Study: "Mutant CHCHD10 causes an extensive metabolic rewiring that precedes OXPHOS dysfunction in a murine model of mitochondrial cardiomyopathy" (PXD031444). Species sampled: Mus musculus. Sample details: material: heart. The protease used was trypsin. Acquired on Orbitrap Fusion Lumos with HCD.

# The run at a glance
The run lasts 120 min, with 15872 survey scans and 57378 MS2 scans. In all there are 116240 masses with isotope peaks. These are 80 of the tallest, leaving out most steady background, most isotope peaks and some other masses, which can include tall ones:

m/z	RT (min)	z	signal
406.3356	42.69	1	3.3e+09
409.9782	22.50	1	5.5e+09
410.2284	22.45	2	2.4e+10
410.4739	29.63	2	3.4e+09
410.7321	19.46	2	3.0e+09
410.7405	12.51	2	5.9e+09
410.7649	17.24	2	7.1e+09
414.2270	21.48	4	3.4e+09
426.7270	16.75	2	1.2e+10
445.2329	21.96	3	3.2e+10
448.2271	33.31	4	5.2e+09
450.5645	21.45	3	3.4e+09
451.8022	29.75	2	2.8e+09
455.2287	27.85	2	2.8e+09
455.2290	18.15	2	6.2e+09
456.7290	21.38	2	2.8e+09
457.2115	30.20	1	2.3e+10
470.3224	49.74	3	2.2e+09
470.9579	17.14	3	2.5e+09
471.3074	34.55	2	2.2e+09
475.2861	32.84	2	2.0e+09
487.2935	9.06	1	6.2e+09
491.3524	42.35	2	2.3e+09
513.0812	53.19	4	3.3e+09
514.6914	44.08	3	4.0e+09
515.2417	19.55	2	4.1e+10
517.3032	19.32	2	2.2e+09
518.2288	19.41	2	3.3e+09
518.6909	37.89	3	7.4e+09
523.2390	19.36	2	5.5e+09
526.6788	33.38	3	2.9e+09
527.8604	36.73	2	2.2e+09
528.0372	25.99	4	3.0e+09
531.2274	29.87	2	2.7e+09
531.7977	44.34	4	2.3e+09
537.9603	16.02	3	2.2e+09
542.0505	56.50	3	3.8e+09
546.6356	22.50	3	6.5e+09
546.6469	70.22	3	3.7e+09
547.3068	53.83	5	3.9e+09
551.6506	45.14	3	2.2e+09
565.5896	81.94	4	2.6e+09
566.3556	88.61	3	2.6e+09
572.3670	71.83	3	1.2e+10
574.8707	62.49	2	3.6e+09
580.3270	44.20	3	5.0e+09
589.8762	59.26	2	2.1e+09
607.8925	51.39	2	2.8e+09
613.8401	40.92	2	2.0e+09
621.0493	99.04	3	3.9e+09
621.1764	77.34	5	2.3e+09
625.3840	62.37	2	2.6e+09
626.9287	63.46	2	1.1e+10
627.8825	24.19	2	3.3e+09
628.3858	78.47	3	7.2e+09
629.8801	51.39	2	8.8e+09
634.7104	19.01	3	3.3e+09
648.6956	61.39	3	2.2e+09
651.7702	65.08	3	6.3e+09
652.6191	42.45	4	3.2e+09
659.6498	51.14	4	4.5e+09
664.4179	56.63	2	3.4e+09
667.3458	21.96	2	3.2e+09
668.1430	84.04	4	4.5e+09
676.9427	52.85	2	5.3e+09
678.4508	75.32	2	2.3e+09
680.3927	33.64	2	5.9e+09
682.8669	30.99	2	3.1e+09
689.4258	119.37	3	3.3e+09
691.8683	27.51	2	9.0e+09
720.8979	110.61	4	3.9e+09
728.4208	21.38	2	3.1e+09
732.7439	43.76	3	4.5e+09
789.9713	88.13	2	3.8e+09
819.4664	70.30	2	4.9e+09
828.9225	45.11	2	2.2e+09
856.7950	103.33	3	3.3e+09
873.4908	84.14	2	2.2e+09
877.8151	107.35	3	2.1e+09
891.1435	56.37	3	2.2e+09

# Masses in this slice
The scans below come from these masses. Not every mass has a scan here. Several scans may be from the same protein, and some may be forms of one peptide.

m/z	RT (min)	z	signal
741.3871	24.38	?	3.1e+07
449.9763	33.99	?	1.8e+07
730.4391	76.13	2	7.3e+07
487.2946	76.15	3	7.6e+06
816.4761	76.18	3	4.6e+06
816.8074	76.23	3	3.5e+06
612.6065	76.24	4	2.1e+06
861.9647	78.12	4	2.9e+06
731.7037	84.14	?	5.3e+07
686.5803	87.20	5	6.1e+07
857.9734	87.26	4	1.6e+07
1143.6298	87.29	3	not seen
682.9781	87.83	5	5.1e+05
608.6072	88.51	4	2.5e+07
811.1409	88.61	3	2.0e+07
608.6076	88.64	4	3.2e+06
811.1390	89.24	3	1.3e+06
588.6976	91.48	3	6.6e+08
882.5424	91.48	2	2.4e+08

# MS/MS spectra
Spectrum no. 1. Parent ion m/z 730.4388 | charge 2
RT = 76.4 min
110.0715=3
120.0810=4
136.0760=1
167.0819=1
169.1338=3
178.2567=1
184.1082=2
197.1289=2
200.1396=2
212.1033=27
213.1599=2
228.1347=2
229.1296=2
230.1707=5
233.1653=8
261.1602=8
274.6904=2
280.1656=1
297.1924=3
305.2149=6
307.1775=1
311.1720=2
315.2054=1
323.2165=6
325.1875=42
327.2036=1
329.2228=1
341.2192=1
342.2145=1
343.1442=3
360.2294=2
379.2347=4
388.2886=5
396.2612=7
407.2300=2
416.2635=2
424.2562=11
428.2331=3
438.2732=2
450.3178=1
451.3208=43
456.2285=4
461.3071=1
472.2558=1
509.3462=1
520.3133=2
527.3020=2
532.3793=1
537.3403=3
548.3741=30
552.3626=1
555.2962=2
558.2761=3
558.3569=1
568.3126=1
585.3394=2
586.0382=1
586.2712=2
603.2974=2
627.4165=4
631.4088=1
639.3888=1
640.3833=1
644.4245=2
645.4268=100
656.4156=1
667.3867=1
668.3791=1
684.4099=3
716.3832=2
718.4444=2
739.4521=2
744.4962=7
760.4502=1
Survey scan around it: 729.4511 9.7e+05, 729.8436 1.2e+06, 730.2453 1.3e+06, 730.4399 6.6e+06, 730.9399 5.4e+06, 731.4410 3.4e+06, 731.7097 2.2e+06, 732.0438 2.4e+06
Interpreted peaks: 120.0810 [imm(F)] | 169.1338 [int VP-CO] | 184.1082 [int PN-CO] | 197.1289 [int VP] | 200.1396 [int NL-CO] | 212.1033 [int PN] | 213.1599 [int LV] | 228.1347 [int NL] | 233.1653 [a2] | 261.1602 [b2] | 305.2149 [intact tag] | 325.1875 [int PNL] | 327.2036 [int NLV] | 343.1442 [int MPN] | 424.2562 [int PNLV] | 451.3208 [y1] | 456.2285 [int MPNL] | 548.3741 [y2] | 586.2712 [b5-NH3] | 603.2974 [b5] | 627.4165 [y3-H2O] | 645.4268 [y3] | 716.3832 [b6] | 744.4962 [y4]
First choice: LFMPNLVPPK[+304.2071] 0.99
From: Troponin T, cardiac muscle (Tnnt2, P50752)

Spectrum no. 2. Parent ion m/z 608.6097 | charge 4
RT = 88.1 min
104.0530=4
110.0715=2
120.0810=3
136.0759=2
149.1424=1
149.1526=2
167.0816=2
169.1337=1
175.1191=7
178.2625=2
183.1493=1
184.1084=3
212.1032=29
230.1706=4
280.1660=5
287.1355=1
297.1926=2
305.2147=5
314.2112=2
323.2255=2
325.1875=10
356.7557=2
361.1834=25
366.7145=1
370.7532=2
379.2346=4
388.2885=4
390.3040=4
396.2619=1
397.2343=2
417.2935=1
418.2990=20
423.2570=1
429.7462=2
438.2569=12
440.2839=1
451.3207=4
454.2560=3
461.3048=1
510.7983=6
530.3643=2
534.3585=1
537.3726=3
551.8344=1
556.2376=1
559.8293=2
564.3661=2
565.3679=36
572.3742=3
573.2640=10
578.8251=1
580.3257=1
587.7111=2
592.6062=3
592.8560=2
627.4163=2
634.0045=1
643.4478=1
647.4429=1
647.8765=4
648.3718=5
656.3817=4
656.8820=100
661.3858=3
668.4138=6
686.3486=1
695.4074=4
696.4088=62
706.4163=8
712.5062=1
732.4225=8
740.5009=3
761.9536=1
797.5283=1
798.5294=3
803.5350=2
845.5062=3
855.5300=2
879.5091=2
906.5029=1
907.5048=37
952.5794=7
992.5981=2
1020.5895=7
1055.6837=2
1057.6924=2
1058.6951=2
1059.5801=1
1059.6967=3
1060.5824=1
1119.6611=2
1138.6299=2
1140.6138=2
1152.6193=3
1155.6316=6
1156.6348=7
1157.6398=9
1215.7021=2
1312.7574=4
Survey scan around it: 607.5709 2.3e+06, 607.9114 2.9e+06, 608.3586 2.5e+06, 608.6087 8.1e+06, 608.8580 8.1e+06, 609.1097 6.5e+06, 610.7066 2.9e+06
Interpreted peaks: 104.0530 [imm(M)] | 120.0810 [imm(F)] | 175.1191 [y1] | 184.1084 [int PN-CO] | 212.1032 [int PN] | 287.1355 [y5++] | 305.2147 [intact tag] | 325.1875 [int PNL] | 361.1834 [y3] | 390.3040 [a1] | 418.2990 [b1] | 438.2569 [y9+++] | 530.3643 [int PK[+304.2071]] | 537.3726 [a2] | 556.2376 [y5-NH3] | 559.8293 [y7++] | 565.3679 [b2] | 573.2640 [y5] | 627.4163 [int PPK[+304.2071]] | 643.4478 [int PK[+304.2071]I] | 647.8765 [y9-H2O++] | 648.3718 [y9-NH3++] | 656.8820 [y9++] | 668.4138 [a3] | 686.3486 [y6] | 696.4088 [b3] | 706.4163 [y10++] | 740.5009 [int PPK[+304.2071]I] | 855.5300 [int PK[+304.2071]IPD] | 879.5091 [a5] | 907.5048 [b5] | 952.5794 [int PPK[+304.2071]IPD] | 992.5981 [a6] | 1020.5895 [b6] | 1119.6611 [b7] | 1215.7021 [y8] | 1312.7574 [y9]
First choice: [+304.2071]-LFMPNLVPPK[+304.2071]IPDGER 0.99
From: Troponin T, cardiac muscle (Tnnt2, P50752)

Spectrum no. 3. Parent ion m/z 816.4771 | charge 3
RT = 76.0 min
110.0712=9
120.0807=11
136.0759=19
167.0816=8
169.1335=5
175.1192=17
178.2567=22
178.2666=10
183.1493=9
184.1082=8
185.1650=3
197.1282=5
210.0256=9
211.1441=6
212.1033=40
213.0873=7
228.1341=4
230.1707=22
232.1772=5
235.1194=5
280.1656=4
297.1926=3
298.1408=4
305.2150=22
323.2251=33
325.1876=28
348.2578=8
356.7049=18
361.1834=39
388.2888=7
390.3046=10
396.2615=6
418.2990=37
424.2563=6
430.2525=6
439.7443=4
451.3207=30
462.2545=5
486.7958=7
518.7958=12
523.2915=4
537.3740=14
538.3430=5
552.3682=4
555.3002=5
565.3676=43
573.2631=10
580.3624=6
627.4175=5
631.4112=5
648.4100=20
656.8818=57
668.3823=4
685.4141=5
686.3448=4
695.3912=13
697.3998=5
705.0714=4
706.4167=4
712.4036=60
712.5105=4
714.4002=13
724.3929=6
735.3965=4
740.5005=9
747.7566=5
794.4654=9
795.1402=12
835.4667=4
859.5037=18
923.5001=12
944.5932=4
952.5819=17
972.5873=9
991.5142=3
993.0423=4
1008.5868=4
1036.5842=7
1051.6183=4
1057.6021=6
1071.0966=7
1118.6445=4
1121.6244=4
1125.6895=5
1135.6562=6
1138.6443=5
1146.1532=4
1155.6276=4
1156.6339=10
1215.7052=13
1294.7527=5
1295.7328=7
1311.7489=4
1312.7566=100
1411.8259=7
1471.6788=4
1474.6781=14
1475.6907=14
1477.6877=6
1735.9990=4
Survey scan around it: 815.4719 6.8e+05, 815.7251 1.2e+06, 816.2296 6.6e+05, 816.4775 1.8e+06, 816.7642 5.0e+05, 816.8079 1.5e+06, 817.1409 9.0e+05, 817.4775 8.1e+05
Compared with scan 2, this peptide measures about 16.00 Da heavier. The peaks in common include scan 2's y1, y3, y5, y6, y8, y9, y9++ and y10++. Moved by the same mass: that scan's b3 to 712.4036, b5 to 923.5001, b6 to 1036.5842, b7 to 1135.6562.
Interpreted peaks: 120.0807 [imm(F)] | 169.1335 [int VP-CO] | 175.1192 [y1] | 183.1493 [int IP-CO] | 184.1082 [int PN-CO] | 197.1282 [int VP] | 211.1441 [int IP] | 212.1033 [int PN] | 213.0873 [int PD] | 228.1341 [int NL] | 305.2150 [intact tag] | 325.1876 [int PNL] | 361.1834 [y3] | 390.3046 [a1] | 418.2990 [b1] | 424.2563 [int PNLV] | 537.3740 [a2] | 565.3676 [b2] | 573.2631 [y5] | 627.4175 [int PPK[+304.2071]] | 656.8818 [y9++] | 686.3448 [y6] | 706.4167 [y10++] | 712.4036 [b3] | 740.5005 [int PPK[+304.2071]I] | 795.1402 [precursor-CH4SO+++] | 859.5037 [y13-H2O++] | 923.5001 [b5] | 952.5819 [int PPK[+304.2071]IPD] | 972.5873 [b6-CH4SO] | 1008.5868 [a6] | 1036.5842 [b6] | 1118.6445 [y7] | 1135.6562 [b7] | 1215.7052 [y8] | 1294.7527 [y9-H2O] | 1295.7328 [y9-NH3] | 1311.7489 [b9-H2O] | 1312.7566 [y9] | 1411.8259 [y10] | 1735.9990 [y13]
First choice: [+304.2071]-LFM[+15.9949]PNLVPPK[+304.2071]IPDGER 0.90
From: Troponin T, cardiac muscle (Tnnt2, P50752)

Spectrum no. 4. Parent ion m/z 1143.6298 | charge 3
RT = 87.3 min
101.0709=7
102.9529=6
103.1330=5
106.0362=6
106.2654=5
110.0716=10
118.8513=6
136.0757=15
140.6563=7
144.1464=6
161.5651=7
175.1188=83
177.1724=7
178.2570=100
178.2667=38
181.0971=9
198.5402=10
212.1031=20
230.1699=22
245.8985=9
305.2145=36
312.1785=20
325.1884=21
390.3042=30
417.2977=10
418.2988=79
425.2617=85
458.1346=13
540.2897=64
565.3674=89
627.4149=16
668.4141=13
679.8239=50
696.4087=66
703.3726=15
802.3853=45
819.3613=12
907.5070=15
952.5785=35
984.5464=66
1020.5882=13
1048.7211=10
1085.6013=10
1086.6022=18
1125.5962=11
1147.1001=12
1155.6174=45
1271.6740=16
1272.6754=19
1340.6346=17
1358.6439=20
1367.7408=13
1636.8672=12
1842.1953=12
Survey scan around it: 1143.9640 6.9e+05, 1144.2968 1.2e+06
Against scan 2, the neutral mass is about 997.46 Da heavier. The peaks in common include that scan's b1, b2, b3, b5, b6 and y1. Moved by the same mass, divided by the ion's charge: that scan's y3 to 1358.6439 (y11 here), y9++ to 1155.6174 (y17++ here).
Interpreted peaks: 110.0716 [imm(H)] | 175.1188 [y1] | 212.1031 [int PN] | 305.2145 [intact tag] | 312.1785 [y2] | 325.1884 [int PNL] | 390.3042 [a1] | 418.2988 [b1] | 425.2617 [y3] | 540.2897 [y4] | 565.3674 [b2] | 627.4149 [int PPK[+304.2071]] | 668.4141 [a3] | 679.8239 [y11++] | 696.4087 [b3] | 802.3853 [y6] | 907.5070 [b5] | 952.5785 [int PPK[+304.2071]IPD] | 1020.5882 [b6] | 1147.1001 [y17-NH3++] | 1155.6174 [y17++] | 1340.6346 [y11-H2O] | 1358.6439 [y11]
First choice: [+304.2071]-LFMPNLVPPK[+304.2071]IPDGERVDFDDIHR 0.99
From: Troponin T, cardiac muscle (Tnnt2, P50752)

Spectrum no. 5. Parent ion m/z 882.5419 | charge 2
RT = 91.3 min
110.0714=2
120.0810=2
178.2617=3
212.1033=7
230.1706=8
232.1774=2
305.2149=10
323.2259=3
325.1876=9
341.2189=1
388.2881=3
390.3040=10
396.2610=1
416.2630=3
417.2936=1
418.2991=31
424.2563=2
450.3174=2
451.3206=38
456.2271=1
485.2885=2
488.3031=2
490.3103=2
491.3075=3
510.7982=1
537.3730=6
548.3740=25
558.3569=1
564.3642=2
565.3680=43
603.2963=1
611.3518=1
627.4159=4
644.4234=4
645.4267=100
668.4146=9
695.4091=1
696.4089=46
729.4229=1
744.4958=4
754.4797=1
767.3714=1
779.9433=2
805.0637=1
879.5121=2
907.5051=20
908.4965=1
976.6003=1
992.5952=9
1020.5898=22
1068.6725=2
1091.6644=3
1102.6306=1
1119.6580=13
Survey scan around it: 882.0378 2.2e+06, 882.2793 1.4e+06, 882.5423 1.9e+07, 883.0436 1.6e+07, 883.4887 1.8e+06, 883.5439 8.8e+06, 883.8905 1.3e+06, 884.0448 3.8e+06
Relative to scan 1, this peptide measures about 304.21 Da heavier. Recurring here: scan 1's y1, y2, y3 and y4. Shifted by that mass: scan 1's b2 to 565.3680, b5 to 907.5051, b6 to 1020.5898.
Interpreted peaks: 120.0810 [imm(F)] | 212.1033 [int PN] | 305.2149 [intact tag] | 325.1876 [int PNL] | 390.3040 [a1] | 418.2991 [b1] | 424.2563 [int PNLV] | 451.3206 [y1] | 456.2271 [int MPNL] | 537.3730 [a2] | 548.3740 [y2] | 565.3680 [b2] | 627.4159 [y3-H2O] | 645.4267 [y3] | 668.4146 [a3] | 696.4089 [b3] | 744.4958 [y4] | 879.5121 [a5] | 907.5051 [b5] | 992.5952 [a6] | 1020.5898 [b6] | 1068.6725 [y7] | 1091.6644 [a7] | 1102.6306 [b7-NH3] | 1119.6580 [b7]
First choice: [+304.2071]-LFMPNLVPPK[+304.2071] 0.99
From: Troponin T, cardiac muscle (Tnnt2, P50752)

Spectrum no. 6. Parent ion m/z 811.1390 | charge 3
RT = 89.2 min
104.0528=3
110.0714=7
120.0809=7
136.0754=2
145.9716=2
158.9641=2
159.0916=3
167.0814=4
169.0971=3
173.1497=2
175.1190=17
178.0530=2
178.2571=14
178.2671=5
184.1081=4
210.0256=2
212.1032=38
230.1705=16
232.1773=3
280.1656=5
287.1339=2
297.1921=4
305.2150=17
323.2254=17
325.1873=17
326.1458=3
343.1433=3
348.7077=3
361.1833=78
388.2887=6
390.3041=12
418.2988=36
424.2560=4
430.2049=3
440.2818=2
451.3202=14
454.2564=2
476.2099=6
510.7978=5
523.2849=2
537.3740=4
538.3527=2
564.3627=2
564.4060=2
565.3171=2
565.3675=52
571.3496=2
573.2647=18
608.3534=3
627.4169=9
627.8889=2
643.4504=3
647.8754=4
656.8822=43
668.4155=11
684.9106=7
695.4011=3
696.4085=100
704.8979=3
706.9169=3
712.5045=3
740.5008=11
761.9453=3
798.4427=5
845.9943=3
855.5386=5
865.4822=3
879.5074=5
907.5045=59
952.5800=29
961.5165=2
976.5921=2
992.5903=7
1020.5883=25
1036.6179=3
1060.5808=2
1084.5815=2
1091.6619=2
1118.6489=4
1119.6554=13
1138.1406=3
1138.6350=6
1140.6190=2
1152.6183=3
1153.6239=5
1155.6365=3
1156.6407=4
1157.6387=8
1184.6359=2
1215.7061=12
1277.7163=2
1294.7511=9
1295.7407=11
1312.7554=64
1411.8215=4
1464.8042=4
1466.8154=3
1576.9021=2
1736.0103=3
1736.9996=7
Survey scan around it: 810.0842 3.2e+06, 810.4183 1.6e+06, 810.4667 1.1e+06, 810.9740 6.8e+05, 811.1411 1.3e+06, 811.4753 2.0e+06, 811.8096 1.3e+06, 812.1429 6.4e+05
The same neutral mass as scan 2, in a different charge state. The peaks in common include that scan's b7, y1, y3, y5, y5++, y8, y9 and y9++.
Interpreted peaks: 104.0528 [imm(M)] | 120.0809 [imm(F)] | 175.1190 [y1] | 184.1081 [int PN-CO] | 212.1032 [int PN] | 287.1339 [y5++] | 305.2150 [intact tag] | 325.1873 [int PNL] | 343.1433 [int MPN] | 361.1833 [y3] | 390.3041 [a1] | 418.2988 [b1] | 424.2560 [int PNLV] | 476.2099 [y4] | 537.3740 [a2] | 565.3675 [b2] | 573.2647 [y5] | 608.3534 [y8++] | 627.4169 [int PPK[+304.2071]] | 643.4504 [int PK[+304.2071]I] | 647.8754 [y9-H2O++] | 656.8822 [y9++] | 668.4155 [a3] | 696.4085 [b3] | 740.5008 [int PPK[+304.2071]I] | 879.5074 [a5] | 907.5045 [b5] | 952.5800 [int PPK[+304.2071]IPD] | 992.5903 [a6] | 1020.5883 [b6] | 1091.6619 [a7] | 1118.6489 [y7] | 1119.6554 [b7] | 1215.7061 [y8] | 1294.7511 [y9-H2O] | 1295.7407 [b9-H2O] | 1312.7554 [y9] | 1411.8215 [y10] | 1736.0103 [y13]
First choice: [+304.2071]-LFMPNLVPPK[+304.2071]IPDGER 0.99
From: Troponin T, cardiac muscle (Tnnt2, P50752)

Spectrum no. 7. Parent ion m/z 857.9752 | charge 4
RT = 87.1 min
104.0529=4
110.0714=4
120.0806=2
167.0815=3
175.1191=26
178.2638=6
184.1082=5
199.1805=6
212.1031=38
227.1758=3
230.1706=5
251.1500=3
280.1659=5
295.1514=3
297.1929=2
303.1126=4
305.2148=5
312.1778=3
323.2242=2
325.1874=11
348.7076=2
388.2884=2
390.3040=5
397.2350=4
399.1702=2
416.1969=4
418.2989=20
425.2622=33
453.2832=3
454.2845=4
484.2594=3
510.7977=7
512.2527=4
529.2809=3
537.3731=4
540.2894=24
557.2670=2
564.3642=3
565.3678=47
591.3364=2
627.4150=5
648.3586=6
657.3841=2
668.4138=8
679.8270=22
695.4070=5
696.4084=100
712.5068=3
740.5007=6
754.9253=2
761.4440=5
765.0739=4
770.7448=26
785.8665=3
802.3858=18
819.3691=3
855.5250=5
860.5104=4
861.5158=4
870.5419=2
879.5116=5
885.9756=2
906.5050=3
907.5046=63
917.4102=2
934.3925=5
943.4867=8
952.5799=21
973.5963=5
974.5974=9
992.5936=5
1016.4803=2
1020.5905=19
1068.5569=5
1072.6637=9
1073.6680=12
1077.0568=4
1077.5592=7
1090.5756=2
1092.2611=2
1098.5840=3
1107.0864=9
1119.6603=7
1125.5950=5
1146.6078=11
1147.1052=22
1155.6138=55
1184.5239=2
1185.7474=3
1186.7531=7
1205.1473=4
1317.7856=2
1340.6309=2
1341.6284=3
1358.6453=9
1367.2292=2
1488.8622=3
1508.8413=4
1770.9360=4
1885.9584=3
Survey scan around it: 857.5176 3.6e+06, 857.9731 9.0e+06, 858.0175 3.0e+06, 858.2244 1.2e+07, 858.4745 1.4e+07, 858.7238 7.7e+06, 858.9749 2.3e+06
Same neutral mass as scan 4, at another charge and at about the same time. The peaks in common include that scan's y1, y2, y3, y4, y6, y11, y11++ and y17++.
Interpreted peaks: 104.0529 [imm(M)] | 110.0714 [imm(H)] | 120.0806 [imm(F)] | 175.1191 [y1] | 184.1082 [int PN-CO] | 212.1031 [int PN] | 251.1500 [int IH] | 295.1514 [y2-NH3] | 305.2148 [intact tag] | 312.1778 [y2] | 325.1874 [int PNL] | 390.3040 [a1] | 418.2989 [b1] | 425.2622 [y3] | 537.3731 [a2] | 540.2894 [y4] | 565.3678 [b2] | 627.4150 [int PPK[+304.2071]] | 668.4138 [a3] | 679.8270 [y11++] | 696.4084 [b3] | 740.5007 [int PPK[+304.2071]I] | 770.7448 [y17+++] | 785.8665 [y13++] | 802.3858 [y6] | 855.5250 [int PK[+304.2071]IPD] | 879.5116 [a5] | 907.5046 [b5] | 917.4102 [y7] | 952.5799 [int PPK[+304.2071]IPD] | 992.5936 [a6] | 1016.4803 [y8] | 1020.5905 [b6] | 1107.0864 [y16++] | 1119.6603 [b7] | 1146.6078 [y17-H2O++] | 1147.1052 [y17-NH3++] | 1155.6138 [y17++] | 1205.1473 [y18++] | 1340.6309 [y11-H2O] | 1341.6284 [y11-NH3] | 1358.6453 [y11] | 1367.2292 [y21++]
First choice: [+304.2071]-LFMPNLVPPK[+304.2071]IPDGERVDFDDIHR 0.99
From: Troponin T, cardiac muscle (Tnnt2, P50752)

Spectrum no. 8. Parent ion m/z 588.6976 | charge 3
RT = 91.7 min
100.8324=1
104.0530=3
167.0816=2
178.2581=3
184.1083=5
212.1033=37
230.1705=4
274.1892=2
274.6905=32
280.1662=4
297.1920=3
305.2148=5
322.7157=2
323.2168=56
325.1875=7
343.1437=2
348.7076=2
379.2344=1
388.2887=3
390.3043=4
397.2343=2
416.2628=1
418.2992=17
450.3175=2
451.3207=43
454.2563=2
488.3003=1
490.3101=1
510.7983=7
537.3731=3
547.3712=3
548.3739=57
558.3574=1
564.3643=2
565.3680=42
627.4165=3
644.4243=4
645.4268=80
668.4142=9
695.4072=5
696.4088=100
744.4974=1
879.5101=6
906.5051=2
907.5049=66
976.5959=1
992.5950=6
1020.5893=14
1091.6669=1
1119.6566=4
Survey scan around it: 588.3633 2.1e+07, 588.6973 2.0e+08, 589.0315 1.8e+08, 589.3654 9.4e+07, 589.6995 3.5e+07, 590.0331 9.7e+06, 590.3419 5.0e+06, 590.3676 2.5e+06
The same neutral mass as scan 5, at another charge and at about the same time. The peaks in common include that scan's b3, b5, b6, b7, y1, y2, y3 and y4.
Interpreted peaks: 104.0530 [imm(M)] | 184.1083 [int PN-CO] | 212.1033 [int PN] | 274.6905 [y2++] | 305.2148 [intact tag] | 323.2168 [y3++] | 325.1875 [int PNL] | 343.1437 [int MPN] | 390.3043 [a1] | 418.2992 [b1] | 451.3207 [y1] | 537.3731 [a2] | 548.3739 [y2] | 565.3680 [b2] | 627.4165 [y3-H2O] | 645.4268 [y3] | 668.4142 [a3] | 696.4088 [b3] | 744.4974 [y4] | 879.5101 [a5] | 907.5049 [b5] | 992.5950 [a6] | 1020.5893 [b6] | 1091.6669 [a7] | 1119.6566 [b7]
First choice: [+304.2071]-LFMPNLVPPK[+304.2071] 0.99
From: Troponin T, cardiac muscle (Tnnt2, P50752)

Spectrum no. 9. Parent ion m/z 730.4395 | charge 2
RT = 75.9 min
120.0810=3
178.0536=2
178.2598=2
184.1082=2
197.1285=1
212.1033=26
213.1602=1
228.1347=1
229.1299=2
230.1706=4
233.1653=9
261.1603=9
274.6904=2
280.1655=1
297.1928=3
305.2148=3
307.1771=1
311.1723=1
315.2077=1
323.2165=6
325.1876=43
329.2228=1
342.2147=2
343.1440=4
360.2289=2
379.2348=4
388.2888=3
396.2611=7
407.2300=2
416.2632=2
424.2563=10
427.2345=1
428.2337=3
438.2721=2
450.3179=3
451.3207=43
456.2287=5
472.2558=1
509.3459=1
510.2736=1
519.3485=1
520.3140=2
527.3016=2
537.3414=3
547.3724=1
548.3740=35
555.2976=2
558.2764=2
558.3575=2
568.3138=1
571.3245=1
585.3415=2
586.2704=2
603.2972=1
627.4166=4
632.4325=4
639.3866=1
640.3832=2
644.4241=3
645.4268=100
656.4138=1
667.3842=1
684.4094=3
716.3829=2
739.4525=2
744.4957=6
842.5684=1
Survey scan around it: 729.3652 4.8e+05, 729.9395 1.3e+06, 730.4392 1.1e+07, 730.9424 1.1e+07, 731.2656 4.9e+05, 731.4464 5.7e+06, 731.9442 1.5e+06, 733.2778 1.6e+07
Same precursor as scan 1. Recurring here: scan 1's b2, b5, b6, y1, y2, y3 and y4.
Interpreted peaks: 120.0810 [imm(F)] | 184.1082 [int PN-CO] | 197.1285 [int VP] | 212.1033 [int PN] | 213.1602 [int LV] | 228.1347 [int NL] | 233.1653 [a2] | 261.1603 [b2] | 305.2148 [intact tag] | 325.1876 [int PNL] | 343.1440 [int MPN] | 424.2563 [int PNLV] | 451.3207 [y1] | 456.2287 [int MPNL] | 548.3740 [y2] | 586.2704 [b5-NH3] | 603.2972 [b5] | 627.4166 [y3-H2O] | 645.4268 [y3] | 716.3829 [b6] | 744.4957 [y4]
First choice: LFMPNLVPPK[+304.2071] 0.99
From: Troponin T, cardiac muscle (Tnnt2, P50752)

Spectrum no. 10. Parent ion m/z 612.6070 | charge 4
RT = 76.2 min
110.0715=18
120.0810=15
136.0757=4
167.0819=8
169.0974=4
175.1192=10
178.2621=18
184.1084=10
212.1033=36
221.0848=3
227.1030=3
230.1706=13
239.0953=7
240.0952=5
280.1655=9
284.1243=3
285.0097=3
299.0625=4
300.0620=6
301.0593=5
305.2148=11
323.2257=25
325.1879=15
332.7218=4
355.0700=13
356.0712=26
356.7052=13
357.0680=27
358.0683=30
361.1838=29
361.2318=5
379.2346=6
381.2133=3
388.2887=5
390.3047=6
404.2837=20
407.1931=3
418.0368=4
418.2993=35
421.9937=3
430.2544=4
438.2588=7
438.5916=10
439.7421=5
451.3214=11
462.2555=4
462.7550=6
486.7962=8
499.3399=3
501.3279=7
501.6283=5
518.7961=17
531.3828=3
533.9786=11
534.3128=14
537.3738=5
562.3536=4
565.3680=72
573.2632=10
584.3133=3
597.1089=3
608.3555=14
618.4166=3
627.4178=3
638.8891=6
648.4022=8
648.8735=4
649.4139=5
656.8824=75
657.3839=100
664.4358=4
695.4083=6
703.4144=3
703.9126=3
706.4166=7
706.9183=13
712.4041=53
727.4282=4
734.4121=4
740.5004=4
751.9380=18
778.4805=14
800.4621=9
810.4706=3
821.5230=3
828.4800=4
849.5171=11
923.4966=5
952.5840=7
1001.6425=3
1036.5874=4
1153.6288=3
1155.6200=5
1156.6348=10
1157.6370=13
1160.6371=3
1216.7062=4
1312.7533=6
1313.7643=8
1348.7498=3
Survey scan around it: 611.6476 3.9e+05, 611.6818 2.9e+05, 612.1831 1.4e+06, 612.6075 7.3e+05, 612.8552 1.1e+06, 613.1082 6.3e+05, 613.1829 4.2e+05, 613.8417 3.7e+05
Same neutral mass as scan 3, at another charge and at about the same time. Recurring here: scan 3's b5, b6, y1, y3, y5, y9, y9++ and y10++.
Interpreted peaks: 120.0810 [imm(F)] | 175.1192 [y1] | 305.2148 [intact tag] | 325.1879 [int PNL] | 361.1838 [y3] | 390.3047 [a1] | 418.2993 [b1] | 438.2588 [y9+++] | 438.5916 [y9+++ isotope] | 537.3738 [a2] | 565.3680 [b2] | 573.2632 [y5] | 608.3555 [y8++] | 627.4178 [int PPK[+304.2071]] | 648.4022 [b3-CH4SO] | 656.8824 [y9++] | 657.3839 [y9++ isotope] | 706.4166 [y10++] | 712.4041 [b3] | 740.5004 [int PPK[+304.2071]I] | 923.4966 [b5] | 952.5840 [int PPK[+304.2071]IPD] | 1036.5874 [b6] | 1312.7533 [y9] | 1313.7643 [y9 isotope]
First choice: [+304.2071]-LFM[+15.9949]PNLVPPK[+304.2071]IPDGER 0.99
From: Troponin T, cardiac muscle (Tnnt2, P50752)

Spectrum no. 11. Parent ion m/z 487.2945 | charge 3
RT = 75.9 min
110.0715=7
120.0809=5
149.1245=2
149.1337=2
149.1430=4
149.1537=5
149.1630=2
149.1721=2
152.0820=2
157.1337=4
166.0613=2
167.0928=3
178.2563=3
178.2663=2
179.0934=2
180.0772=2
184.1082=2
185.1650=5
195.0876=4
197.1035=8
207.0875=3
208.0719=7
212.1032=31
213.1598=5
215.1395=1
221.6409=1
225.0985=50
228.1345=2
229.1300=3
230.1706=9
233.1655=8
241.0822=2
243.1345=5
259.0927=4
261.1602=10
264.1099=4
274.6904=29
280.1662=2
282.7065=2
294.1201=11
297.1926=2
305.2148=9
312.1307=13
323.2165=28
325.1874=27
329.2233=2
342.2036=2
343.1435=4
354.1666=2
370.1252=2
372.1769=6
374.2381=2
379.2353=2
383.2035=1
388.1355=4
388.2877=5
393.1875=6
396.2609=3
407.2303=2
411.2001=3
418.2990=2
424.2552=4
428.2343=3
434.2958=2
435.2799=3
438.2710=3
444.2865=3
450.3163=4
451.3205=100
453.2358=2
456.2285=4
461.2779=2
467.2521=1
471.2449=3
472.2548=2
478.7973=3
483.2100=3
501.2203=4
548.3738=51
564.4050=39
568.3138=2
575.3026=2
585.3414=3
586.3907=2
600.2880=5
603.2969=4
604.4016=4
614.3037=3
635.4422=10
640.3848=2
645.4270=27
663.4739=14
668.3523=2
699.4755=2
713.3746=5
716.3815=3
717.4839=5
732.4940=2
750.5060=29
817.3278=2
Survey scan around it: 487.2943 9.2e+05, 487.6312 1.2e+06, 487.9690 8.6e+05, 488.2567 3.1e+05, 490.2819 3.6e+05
Same neutral mass as scan 1, in a different charge state. Recurring here: that scan's b2, b5, b6, y1, y2 and y3.
Interpreted peaks: 120.0809 [imm(F)] | 233.1655 [a2] | 261.1602 [b2] | 274.6904 [y2++] | 305.2148 [intact tag] | 323.2165 [y3++] | 325.1874 [int PNL] | 343.1435 [int MPN] | 424.2552 [int PNLV] | 434.2958 [y1-NH3] | 451.3205 [y1] | 456.2285 [int MPNL] | 471.2449 [b4-H2O] | 548.3738 [y2] | 575.3026 [a5] | 603.2969 [b5] | 645.4270 [y3] | 716.3815 [b6]
First choice: LFMPNLVPPK[+304.2071] 0.98
From: Troponin T, cardiac muscle (Tnnt2, P50752)

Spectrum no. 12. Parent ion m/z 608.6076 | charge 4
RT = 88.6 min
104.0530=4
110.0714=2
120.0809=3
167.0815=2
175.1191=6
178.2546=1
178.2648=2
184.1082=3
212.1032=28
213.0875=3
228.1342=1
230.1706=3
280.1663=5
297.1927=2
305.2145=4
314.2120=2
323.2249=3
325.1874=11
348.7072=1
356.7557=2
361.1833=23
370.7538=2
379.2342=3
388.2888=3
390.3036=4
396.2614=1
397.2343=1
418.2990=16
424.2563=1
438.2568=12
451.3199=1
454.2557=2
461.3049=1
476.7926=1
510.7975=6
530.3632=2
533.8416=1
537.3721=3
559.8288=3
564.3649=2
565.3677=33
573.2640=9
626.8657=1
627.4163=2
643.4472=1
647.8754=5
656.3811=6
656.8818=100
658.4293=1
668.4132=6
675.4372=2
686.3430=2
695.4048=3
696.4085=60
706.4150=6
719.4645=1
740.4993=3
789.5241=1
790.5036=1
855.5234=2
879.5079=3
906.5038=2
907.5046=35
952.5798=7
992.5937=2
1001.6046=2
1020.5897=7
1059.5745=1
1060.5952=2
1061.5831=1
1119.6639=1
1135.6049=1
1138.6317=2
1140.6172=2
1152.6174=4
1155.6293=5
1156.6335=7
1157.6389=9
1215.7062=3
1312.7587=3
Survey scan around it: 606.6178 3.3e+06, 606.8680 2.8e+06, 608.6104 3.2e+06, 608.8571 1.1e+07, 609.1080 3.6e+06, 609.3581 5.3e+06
The same neutral mass as scan 6, in a different charge state. The peaks in common include scan 6's b6, b7, y1, y3, y5, y8, y9 and y9++.
Interpreted peaks: 104.0530 [imm(M)] | 120.0809 [imm(F)] | 175.1191 [y1] | 184.1082 [int PN-CO] | 212.1032 [int PN] | 213.0875 [int PD] | 228.1342 [int NL] | 305.2145 [intact tag] | 325.1874 [int PNL] | 361.1833 [y3] | 390.3036 [a1] | 418.2990 [b1] | 424.2563 [int PNLV] | 438.2568 [y9+++] | 530.3632 [int PK[+304.2071]] | 537.3721 [a2] | 559.8288 [y7++] | 565.3677 [b2] | 573.2640 [y5] | 627.4163 [int PPK[+304.2071]] | 643.4472 [int PK[+304.2071]I] | 647.8754 [y9-H2O++] | 656.8818 [y9++] | 668.4132 [a3] | 686.3430 [y6] | 696.4085 [b3] | 706.4150 [y10++] | 740.4993 [int PPK[+304.2071]I] | 855.5234 [int PK[+304.2071]IPD] | 879.5079 [a5] | 907.5046 [b5] | 952.5798 [int PPK[+304.2071]IPD] | 992.5937 [a6] | 1020.5897 [b6] | 1119.6639 [b7] | 1215.7062 [y8] | 1312.7587 [y9]
First choice: [+304.2071]-LFMPNLVPPK[+304.2071]IPDGER 0.99
From: Troponin T, cardiac muscle (Tnnt2, P50752)

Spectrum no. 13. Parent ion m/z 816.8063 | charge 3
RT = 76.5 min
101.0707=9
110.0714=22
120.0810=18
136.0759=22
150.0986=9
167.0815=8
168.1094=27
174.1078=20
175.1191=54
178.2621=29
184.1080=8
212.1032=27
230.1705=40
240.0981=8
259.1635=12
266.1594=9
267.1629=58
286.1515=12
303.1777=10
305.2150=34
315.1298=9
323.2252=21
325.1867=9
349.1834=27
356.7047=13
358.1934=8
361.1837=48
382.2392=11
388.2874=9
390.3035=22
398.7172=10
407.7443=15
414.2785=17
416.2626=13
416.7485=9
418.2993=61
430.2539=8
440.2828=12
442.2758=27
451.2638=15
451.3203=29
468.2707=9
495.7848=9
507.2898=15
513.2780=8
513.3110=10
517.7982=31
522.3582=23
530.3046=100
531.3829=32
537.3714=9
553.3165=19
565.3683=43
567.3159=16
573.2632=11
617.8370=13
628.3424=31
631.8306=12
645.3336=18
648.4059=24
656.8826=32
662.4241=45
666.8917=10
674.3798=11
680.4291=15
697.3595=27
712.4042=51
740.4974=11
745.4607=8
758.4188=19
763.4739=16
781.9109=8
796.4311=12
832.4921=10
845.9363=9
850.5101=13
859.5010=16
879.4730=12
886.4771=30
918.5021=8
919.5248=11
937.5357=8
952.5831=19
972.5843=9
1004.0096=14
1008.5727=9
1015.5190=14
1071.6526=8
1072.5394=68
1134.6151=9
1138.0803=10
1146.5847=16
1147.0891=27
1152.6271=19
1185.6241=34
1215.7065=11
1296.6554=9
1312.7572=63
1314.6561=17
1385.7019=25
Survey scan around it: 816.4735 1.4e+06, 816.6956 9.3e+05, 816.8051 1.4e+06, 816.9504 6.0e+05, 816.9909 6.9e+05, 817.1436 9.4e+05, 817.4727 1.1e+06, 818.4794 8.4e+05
Interpreted peaks: 120.0810 [imm(F)] | 175.1191 [y1] | 286.1515 [y2-H2O] | 305.2150 [intact tag] | 325.1867 [int PNL] | 361.1837 [y3] | 390.3035 [a1] | 418.2993 [b1] | 537.3714 [a2] | 565.3683 [b2] | 573.2632 [y5] | 648.4059 [b3-CH4SO] | 656.8826 [y9++] | 712.4042 [b3] | 740.4974 [int PPK[+304.2071]I] | 745.4607 [b4-CH4SO] | 859.5010 [y13-H2O++] | 952.5831 [int PPK[+304.2071]IPD] | 972.5843 [b6-CH4SO] | 1071.6526 [b7-CH4SO] | 1215.7065 [y8] | 1312.7572 [y9]
First choice: [+304.2071]-LFM[+15.9949]PNLVPPK[+304.2071]IPDGER as its M+1 isotope 0.98
From: Troponin T, cardiac muscle (Tnnt2, P50752)

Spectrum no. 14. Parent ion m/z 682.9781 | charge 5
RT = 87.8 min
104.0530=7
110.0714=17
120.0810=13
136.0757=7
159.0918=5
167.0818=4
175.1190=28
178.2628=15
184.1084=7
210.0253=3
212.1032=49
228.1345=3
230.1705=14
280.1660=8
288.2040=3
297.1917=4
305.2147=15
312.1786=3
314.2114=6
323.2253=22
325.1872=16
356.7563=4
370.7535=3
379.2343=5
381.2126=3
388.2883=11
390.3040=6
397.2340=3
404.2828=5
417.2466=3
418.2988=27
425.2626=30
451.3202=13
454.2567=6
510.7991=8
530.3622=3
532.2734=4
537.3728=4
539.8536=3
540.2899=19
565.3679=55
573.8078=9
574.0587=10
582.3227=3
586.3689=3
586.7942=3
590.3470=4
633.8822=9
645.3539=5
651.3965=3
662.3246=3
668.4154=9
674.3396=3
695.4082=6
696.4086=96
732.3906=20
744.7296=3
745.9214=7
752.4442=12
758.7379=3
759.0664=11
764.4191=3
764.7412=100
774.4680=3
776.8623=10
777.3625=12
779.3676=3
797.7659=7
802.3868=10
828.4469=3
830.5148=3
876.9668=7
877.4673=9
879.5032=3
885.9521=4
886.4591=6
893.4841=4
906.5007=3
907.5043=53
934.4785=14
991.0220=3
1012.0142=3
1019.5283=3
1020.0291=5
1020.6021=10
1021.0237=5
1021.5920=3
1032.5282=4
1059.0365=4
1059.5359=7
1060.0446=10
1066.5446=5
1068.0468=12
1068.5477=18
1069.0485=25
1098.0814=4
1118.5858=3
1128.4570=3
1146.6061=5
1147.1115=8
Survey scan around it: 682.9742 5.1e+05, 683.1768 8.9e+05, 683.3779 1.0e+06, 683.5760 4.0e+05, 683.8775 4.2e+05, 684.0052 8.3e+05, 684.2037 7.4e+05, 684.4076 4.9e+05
Interpreted peaks: 104.0530 [imm(M)] | 110.0714 [imm(H)] | 120.0810 [imm(F)] | 175.1190 [y1] | 184.1084 [int PN-CO] | 212.1032 [int PN] | 228.1345 [int NL] | 305.2147 [intact tag] | 312.1786 [y2] | 325.1872 [int PNL] | 390.3040 [a1] | 418.2988 [b1] | 425.2626 [y3] | 530.3622 [int PK[+304.2071]] | 537.3728 [a2] | 540.2899 [y4] | 565.3679 [b2] | 586.7942 [y9++] | 668.4154 [a3] | 696.4086 [b3] | 732.3906 [y16+++] | 764.7412 [y17+++] | 776.8623 [y13++] | 777.3625 [y13++ isotope] | 797.7659 [y18+++] | 802.3868 [y6] | 907.5043 [b5] | 1098.0814 [y16++] | 1146.6061 [y17++] | 1147.1115 [y17++ isotope]
First choice: [+304.2071]-LFMPNLVPPK[+304.2071]IPD[-18.0106]GERVDFDDIHR 0.50; else [+304.2071]-LFMPNLVPPK[+304.2071]IPDGE[-18.0106]RVDFDDIHR 0.25; else [+304.2071]-LFMPNLVPPK[+304.2071]IPDGERVD[-18.0106]FDDIHR 0.15; else something else 0.10
The doubt is over which residue is modified.
From: Troponin T, cardiac muscle (Tnnt2, P50752)

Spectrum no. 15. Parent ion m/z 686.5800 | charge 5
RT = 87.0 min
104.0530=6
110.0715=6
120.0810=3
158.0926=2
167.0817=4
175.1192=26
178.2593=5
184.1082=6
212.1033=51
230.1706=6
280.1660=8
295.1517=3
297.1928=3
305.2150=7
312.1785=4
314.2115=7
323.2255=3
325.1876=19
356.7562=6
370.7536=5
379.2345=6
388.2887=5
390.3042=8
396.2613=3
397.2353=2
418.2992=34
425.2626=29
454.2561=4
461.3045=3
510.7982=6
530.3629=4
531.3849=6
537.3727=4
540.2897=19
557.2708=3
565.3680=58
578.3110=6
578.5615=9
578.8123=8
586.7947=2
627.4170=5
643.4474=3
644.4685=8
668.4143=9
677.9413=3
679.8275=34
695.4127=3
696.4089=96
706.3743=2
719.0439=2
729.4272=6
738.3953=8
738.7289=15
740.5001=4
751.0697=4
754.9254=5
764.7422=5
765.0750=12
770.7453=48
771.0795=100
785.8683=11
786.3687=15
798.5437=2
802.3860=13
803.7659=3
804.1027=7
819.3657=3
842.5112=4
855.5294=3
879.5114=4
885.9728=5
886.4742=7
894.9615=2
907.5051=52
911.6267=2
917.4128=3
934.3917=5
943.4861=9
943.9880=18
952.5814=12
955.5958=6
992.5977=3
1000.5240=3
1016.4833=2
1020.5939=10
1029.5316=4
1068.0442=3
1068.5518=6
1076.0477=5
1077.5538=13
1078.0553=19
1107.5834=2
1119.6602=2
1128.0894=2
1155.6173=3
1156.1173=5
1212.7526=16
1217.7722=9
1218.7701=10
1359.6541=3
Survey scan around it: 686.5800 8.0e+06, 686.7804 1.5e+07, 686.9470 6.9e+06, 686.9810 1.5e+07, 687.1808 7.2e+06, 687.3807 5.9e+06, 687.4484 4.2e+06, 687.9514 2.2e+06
The same neutral mass as scan 4, at another charge and at about the same time. Recurring here: that scan's b6, y1, y2, y3, y4, y6, y11++ and y17++.
Interpreted peaks: 104.0530 [imm(M)] | 110.0715 [imm(H)] | 120.0810 [imm(F)] | 158.0926 [y1-NH3] | 175.1192 [y1] | 184.1082 [int PN-CO] | 212.1033 [int PN] | 295.1517 [y2-NH3] | 305.2150 [intact tag] | 312.1785 [y2] | 325.1876 [int PNL] | 390.3042 [a1] | 418.2992 [b1] | 425.2626 [y3] | 530.3629 [int PK[+304.2071]] | 537.3727 [a2] | 540.2897 [y4] | 565.3680 [b2] | 586.7947 [y9++] | 627.4170 [int PPK[+304.2071]] | 643.4474 [int PK[+304.2071]I] | 668.4143 [a3] | 679.8275 [y11++] | 696.4089 [b3] | 738.3953 [y16+++] | 738.7289 [y16+++ isotope] | 740.5001 [int PPK[+304.2071]I] | 770.7453 [y17+++] | 771.0795 [y17+++ isotope] | 785.8683 [y13++] | 786.3687 [y13++ isotope] | 802.3860 [y6] | 803.7659 [y18+++] | 804.1027 [y18+++ isotope] | 855.5294 [int PK[+304.2071]IPD] | 879.5114 [a5] | 907.5051 [b5] | 917.4128 [y7] | 952.5814 [int PPK[+304.2071]IPD] | 992.5977 [a6] | 1016.4833 [y8] | 1020.5939 [b6] | 1119.6602 [b7] | 1155.6173 [y17++] | 1156.1173 [y17++ isotope]
First choice: [+304.2071]-LFMPNLVPPK[+304.2071]IPDGERVDFDDIHR 0.99
From: Troponin T, cardiac muscle (Tnnt2, P50752)

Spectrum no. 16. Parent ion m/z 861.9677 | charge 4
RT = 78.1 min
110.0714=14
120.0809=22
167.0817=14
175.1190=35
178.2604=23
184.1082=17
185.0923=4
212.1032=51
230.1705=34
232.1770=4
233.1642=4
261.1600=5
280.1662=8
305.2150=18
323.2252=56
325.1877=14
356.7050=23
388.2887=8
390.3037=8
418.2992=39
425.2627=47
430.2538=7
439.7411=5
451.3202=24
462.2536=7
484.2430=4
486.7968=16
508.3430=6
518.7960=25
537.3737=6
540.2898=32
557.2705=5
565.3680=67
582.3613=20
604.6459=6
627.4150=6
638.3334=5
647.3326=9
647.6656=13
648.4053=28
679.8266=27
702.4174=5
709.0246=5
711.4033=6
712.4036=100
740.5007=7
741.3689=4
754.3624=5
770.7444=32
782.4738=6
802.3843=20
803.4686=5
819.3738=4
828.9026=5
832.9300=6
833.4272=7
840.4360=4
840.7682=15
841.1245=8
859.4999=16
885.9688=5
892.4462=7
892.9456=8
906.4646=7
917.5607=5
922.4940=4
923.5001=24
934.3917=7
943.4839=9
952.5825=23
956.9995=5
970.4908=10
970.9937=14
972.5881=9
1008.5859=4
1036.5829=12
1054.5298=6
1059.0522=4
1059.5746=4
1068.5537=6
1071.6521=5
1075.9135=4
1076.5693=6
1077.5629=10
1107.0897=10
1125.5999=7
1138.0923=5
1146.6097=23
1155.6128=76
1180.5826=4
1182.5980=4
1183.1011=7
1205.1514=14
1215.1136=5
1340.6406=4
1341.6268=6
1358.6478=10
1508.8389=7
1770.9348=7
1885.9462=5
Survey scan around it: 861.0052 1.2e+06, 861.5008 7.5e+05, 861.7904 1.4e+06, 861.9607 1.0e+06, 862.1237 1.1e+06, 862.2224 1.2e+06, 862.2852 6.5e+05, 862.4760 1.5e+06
Compared with scan 7, this peptide measures about 15.97 Da heavier. Shared peaks include that scan's y4, y6, y11, y11++, y16++, y17++, y17+++ and y18++. Shifted by that mass: scan 7's b6 to 1036.5829.
Interpreted peaks: 110.0714 [imm(H)] | 120.0809 [imm(F)] | 175.1190 [y1] | 184.1082 [int PN-CO] | 212.1032 [int PN] | 305.2150 [intact tag] | 325.1877 [int PNL] | 390.3037 [a1] | 418.2992 [b1] | 425.2627 [y3] | 537.3737 [a2] | 540.2898 [y4] | 565.3680 [b2] | 627.4150 [int PPK[+304.2071]] | 648.4053 [b3-CH4SO] | 679.8266 [y11++] | 712.4036 [b3] | 740.5007 [int PPK[+304.2071]I] | 770.7444 [y17+++] | 802.3843 [y6] | 859.4999 [b5-CH4SO] | 906.4646 [b5-NH3] | 923.5001 [b5] | 952.5825 [int PPK[+304.2071]IPD] | 972.5881 [b6-CH4SO] | 1008.5859 [a6] | 1036.5829 [b6] | 1071.6521 [b7-CH4SO] | 1107.0897 [y16++] | 1146.6097 [y17-H2O++] | 1155.6128 [y17++] | 1205.1514 [y18++] | 1340.6406 [y11-H2O] | 1341.6268 [y11-NH3] | 1358.6478 [y11]
First choice: [+304.2071]-LFM[+15.9949]PNLVPPK[+304.2071]IPDGERVDFDDIHR 0.90
From: Troponin T, cardiac muscle (Tnnt2, P50752)

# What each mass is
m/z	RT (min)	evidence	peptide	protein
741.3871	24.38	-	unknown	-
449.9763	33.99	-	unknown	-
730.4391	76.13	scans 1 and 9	LFMPNLVPPK[+304.2071]	Tnnt2
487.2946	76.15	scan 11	LFMPNLVPPK[+304.2071]	Tnnt2
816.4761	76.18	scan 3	[+304.2071]-LFM[+15.9949]PNLVPPK[+304.2071]IPDGER	Tnnt2
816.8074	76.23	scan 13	[+304.2071]-LFM[+15.9949]PNLVPPK[+304.2071]IPDGER as its M+1 isotope	Tnnt2
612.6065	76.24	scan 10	[+304.2071]-LFM[+15.9949]PNLVPPK[+304.2071]IPDGER	Tnnt2
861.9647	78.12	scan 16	[+304.2071]-LFM[+15.9949]PNLVPPK[+304.2071]IPDGERVDFDDIHR	Tnnt2
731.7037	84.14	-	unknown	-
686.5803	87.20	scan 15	[+304.2071]-LFMPNLVPPK[+304.2071]IPDGERVDFDDIHR	Tnnt2
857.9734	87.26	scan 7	[+304.2071]-LFMPNLVPPK[+304.2071]IPDGERVDFDDIHR	Tnnt2
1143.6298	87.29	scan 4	[+304.2071]-LFMPNLVPPK[+304.2071]IPDGERVDFDDIHR	Tnnt2
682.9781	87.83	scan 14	[+304.2071]-LFMPNLVPPK[+304.2071]IPD[-18.0106]GERVDFDDIHR (site uncertain)	Tnnt2
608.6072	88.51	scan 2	[+304.2071]-LFMPNLVPPK[+304.2071]IPDGER	Tnnt2
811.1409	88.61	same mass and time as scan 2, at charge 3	[+304.2071]-LFMPNLVPPK[+304.2071]IPDGER	Tnnt2
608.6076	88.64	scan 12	[+304.2071]-LFMPNLVPPK[+304.2071]IPDGER	Tnnt2
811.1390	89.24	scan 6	[+304.2071]-LFMPNLVPPK[+304.2071]IPDGER	Tnnt2
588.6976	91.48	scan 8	[+304.2071]-LFMPNLVPPK[+304.2071]	Tnnt2
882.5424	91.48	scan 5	[+304.2071]-LFMPNLVPPK[+304.2071]	Tnnt2

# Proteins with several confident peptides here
- Scans 1, 2, 3, 4, 5, 6, 7, 8, 9, 10, 11, 12, 13, 14, 15 and 16: 3 peptides of Troponin T, cardiac muscle (Tnnt2, P50752). These scans cover residues 82-105 of its 301 residues.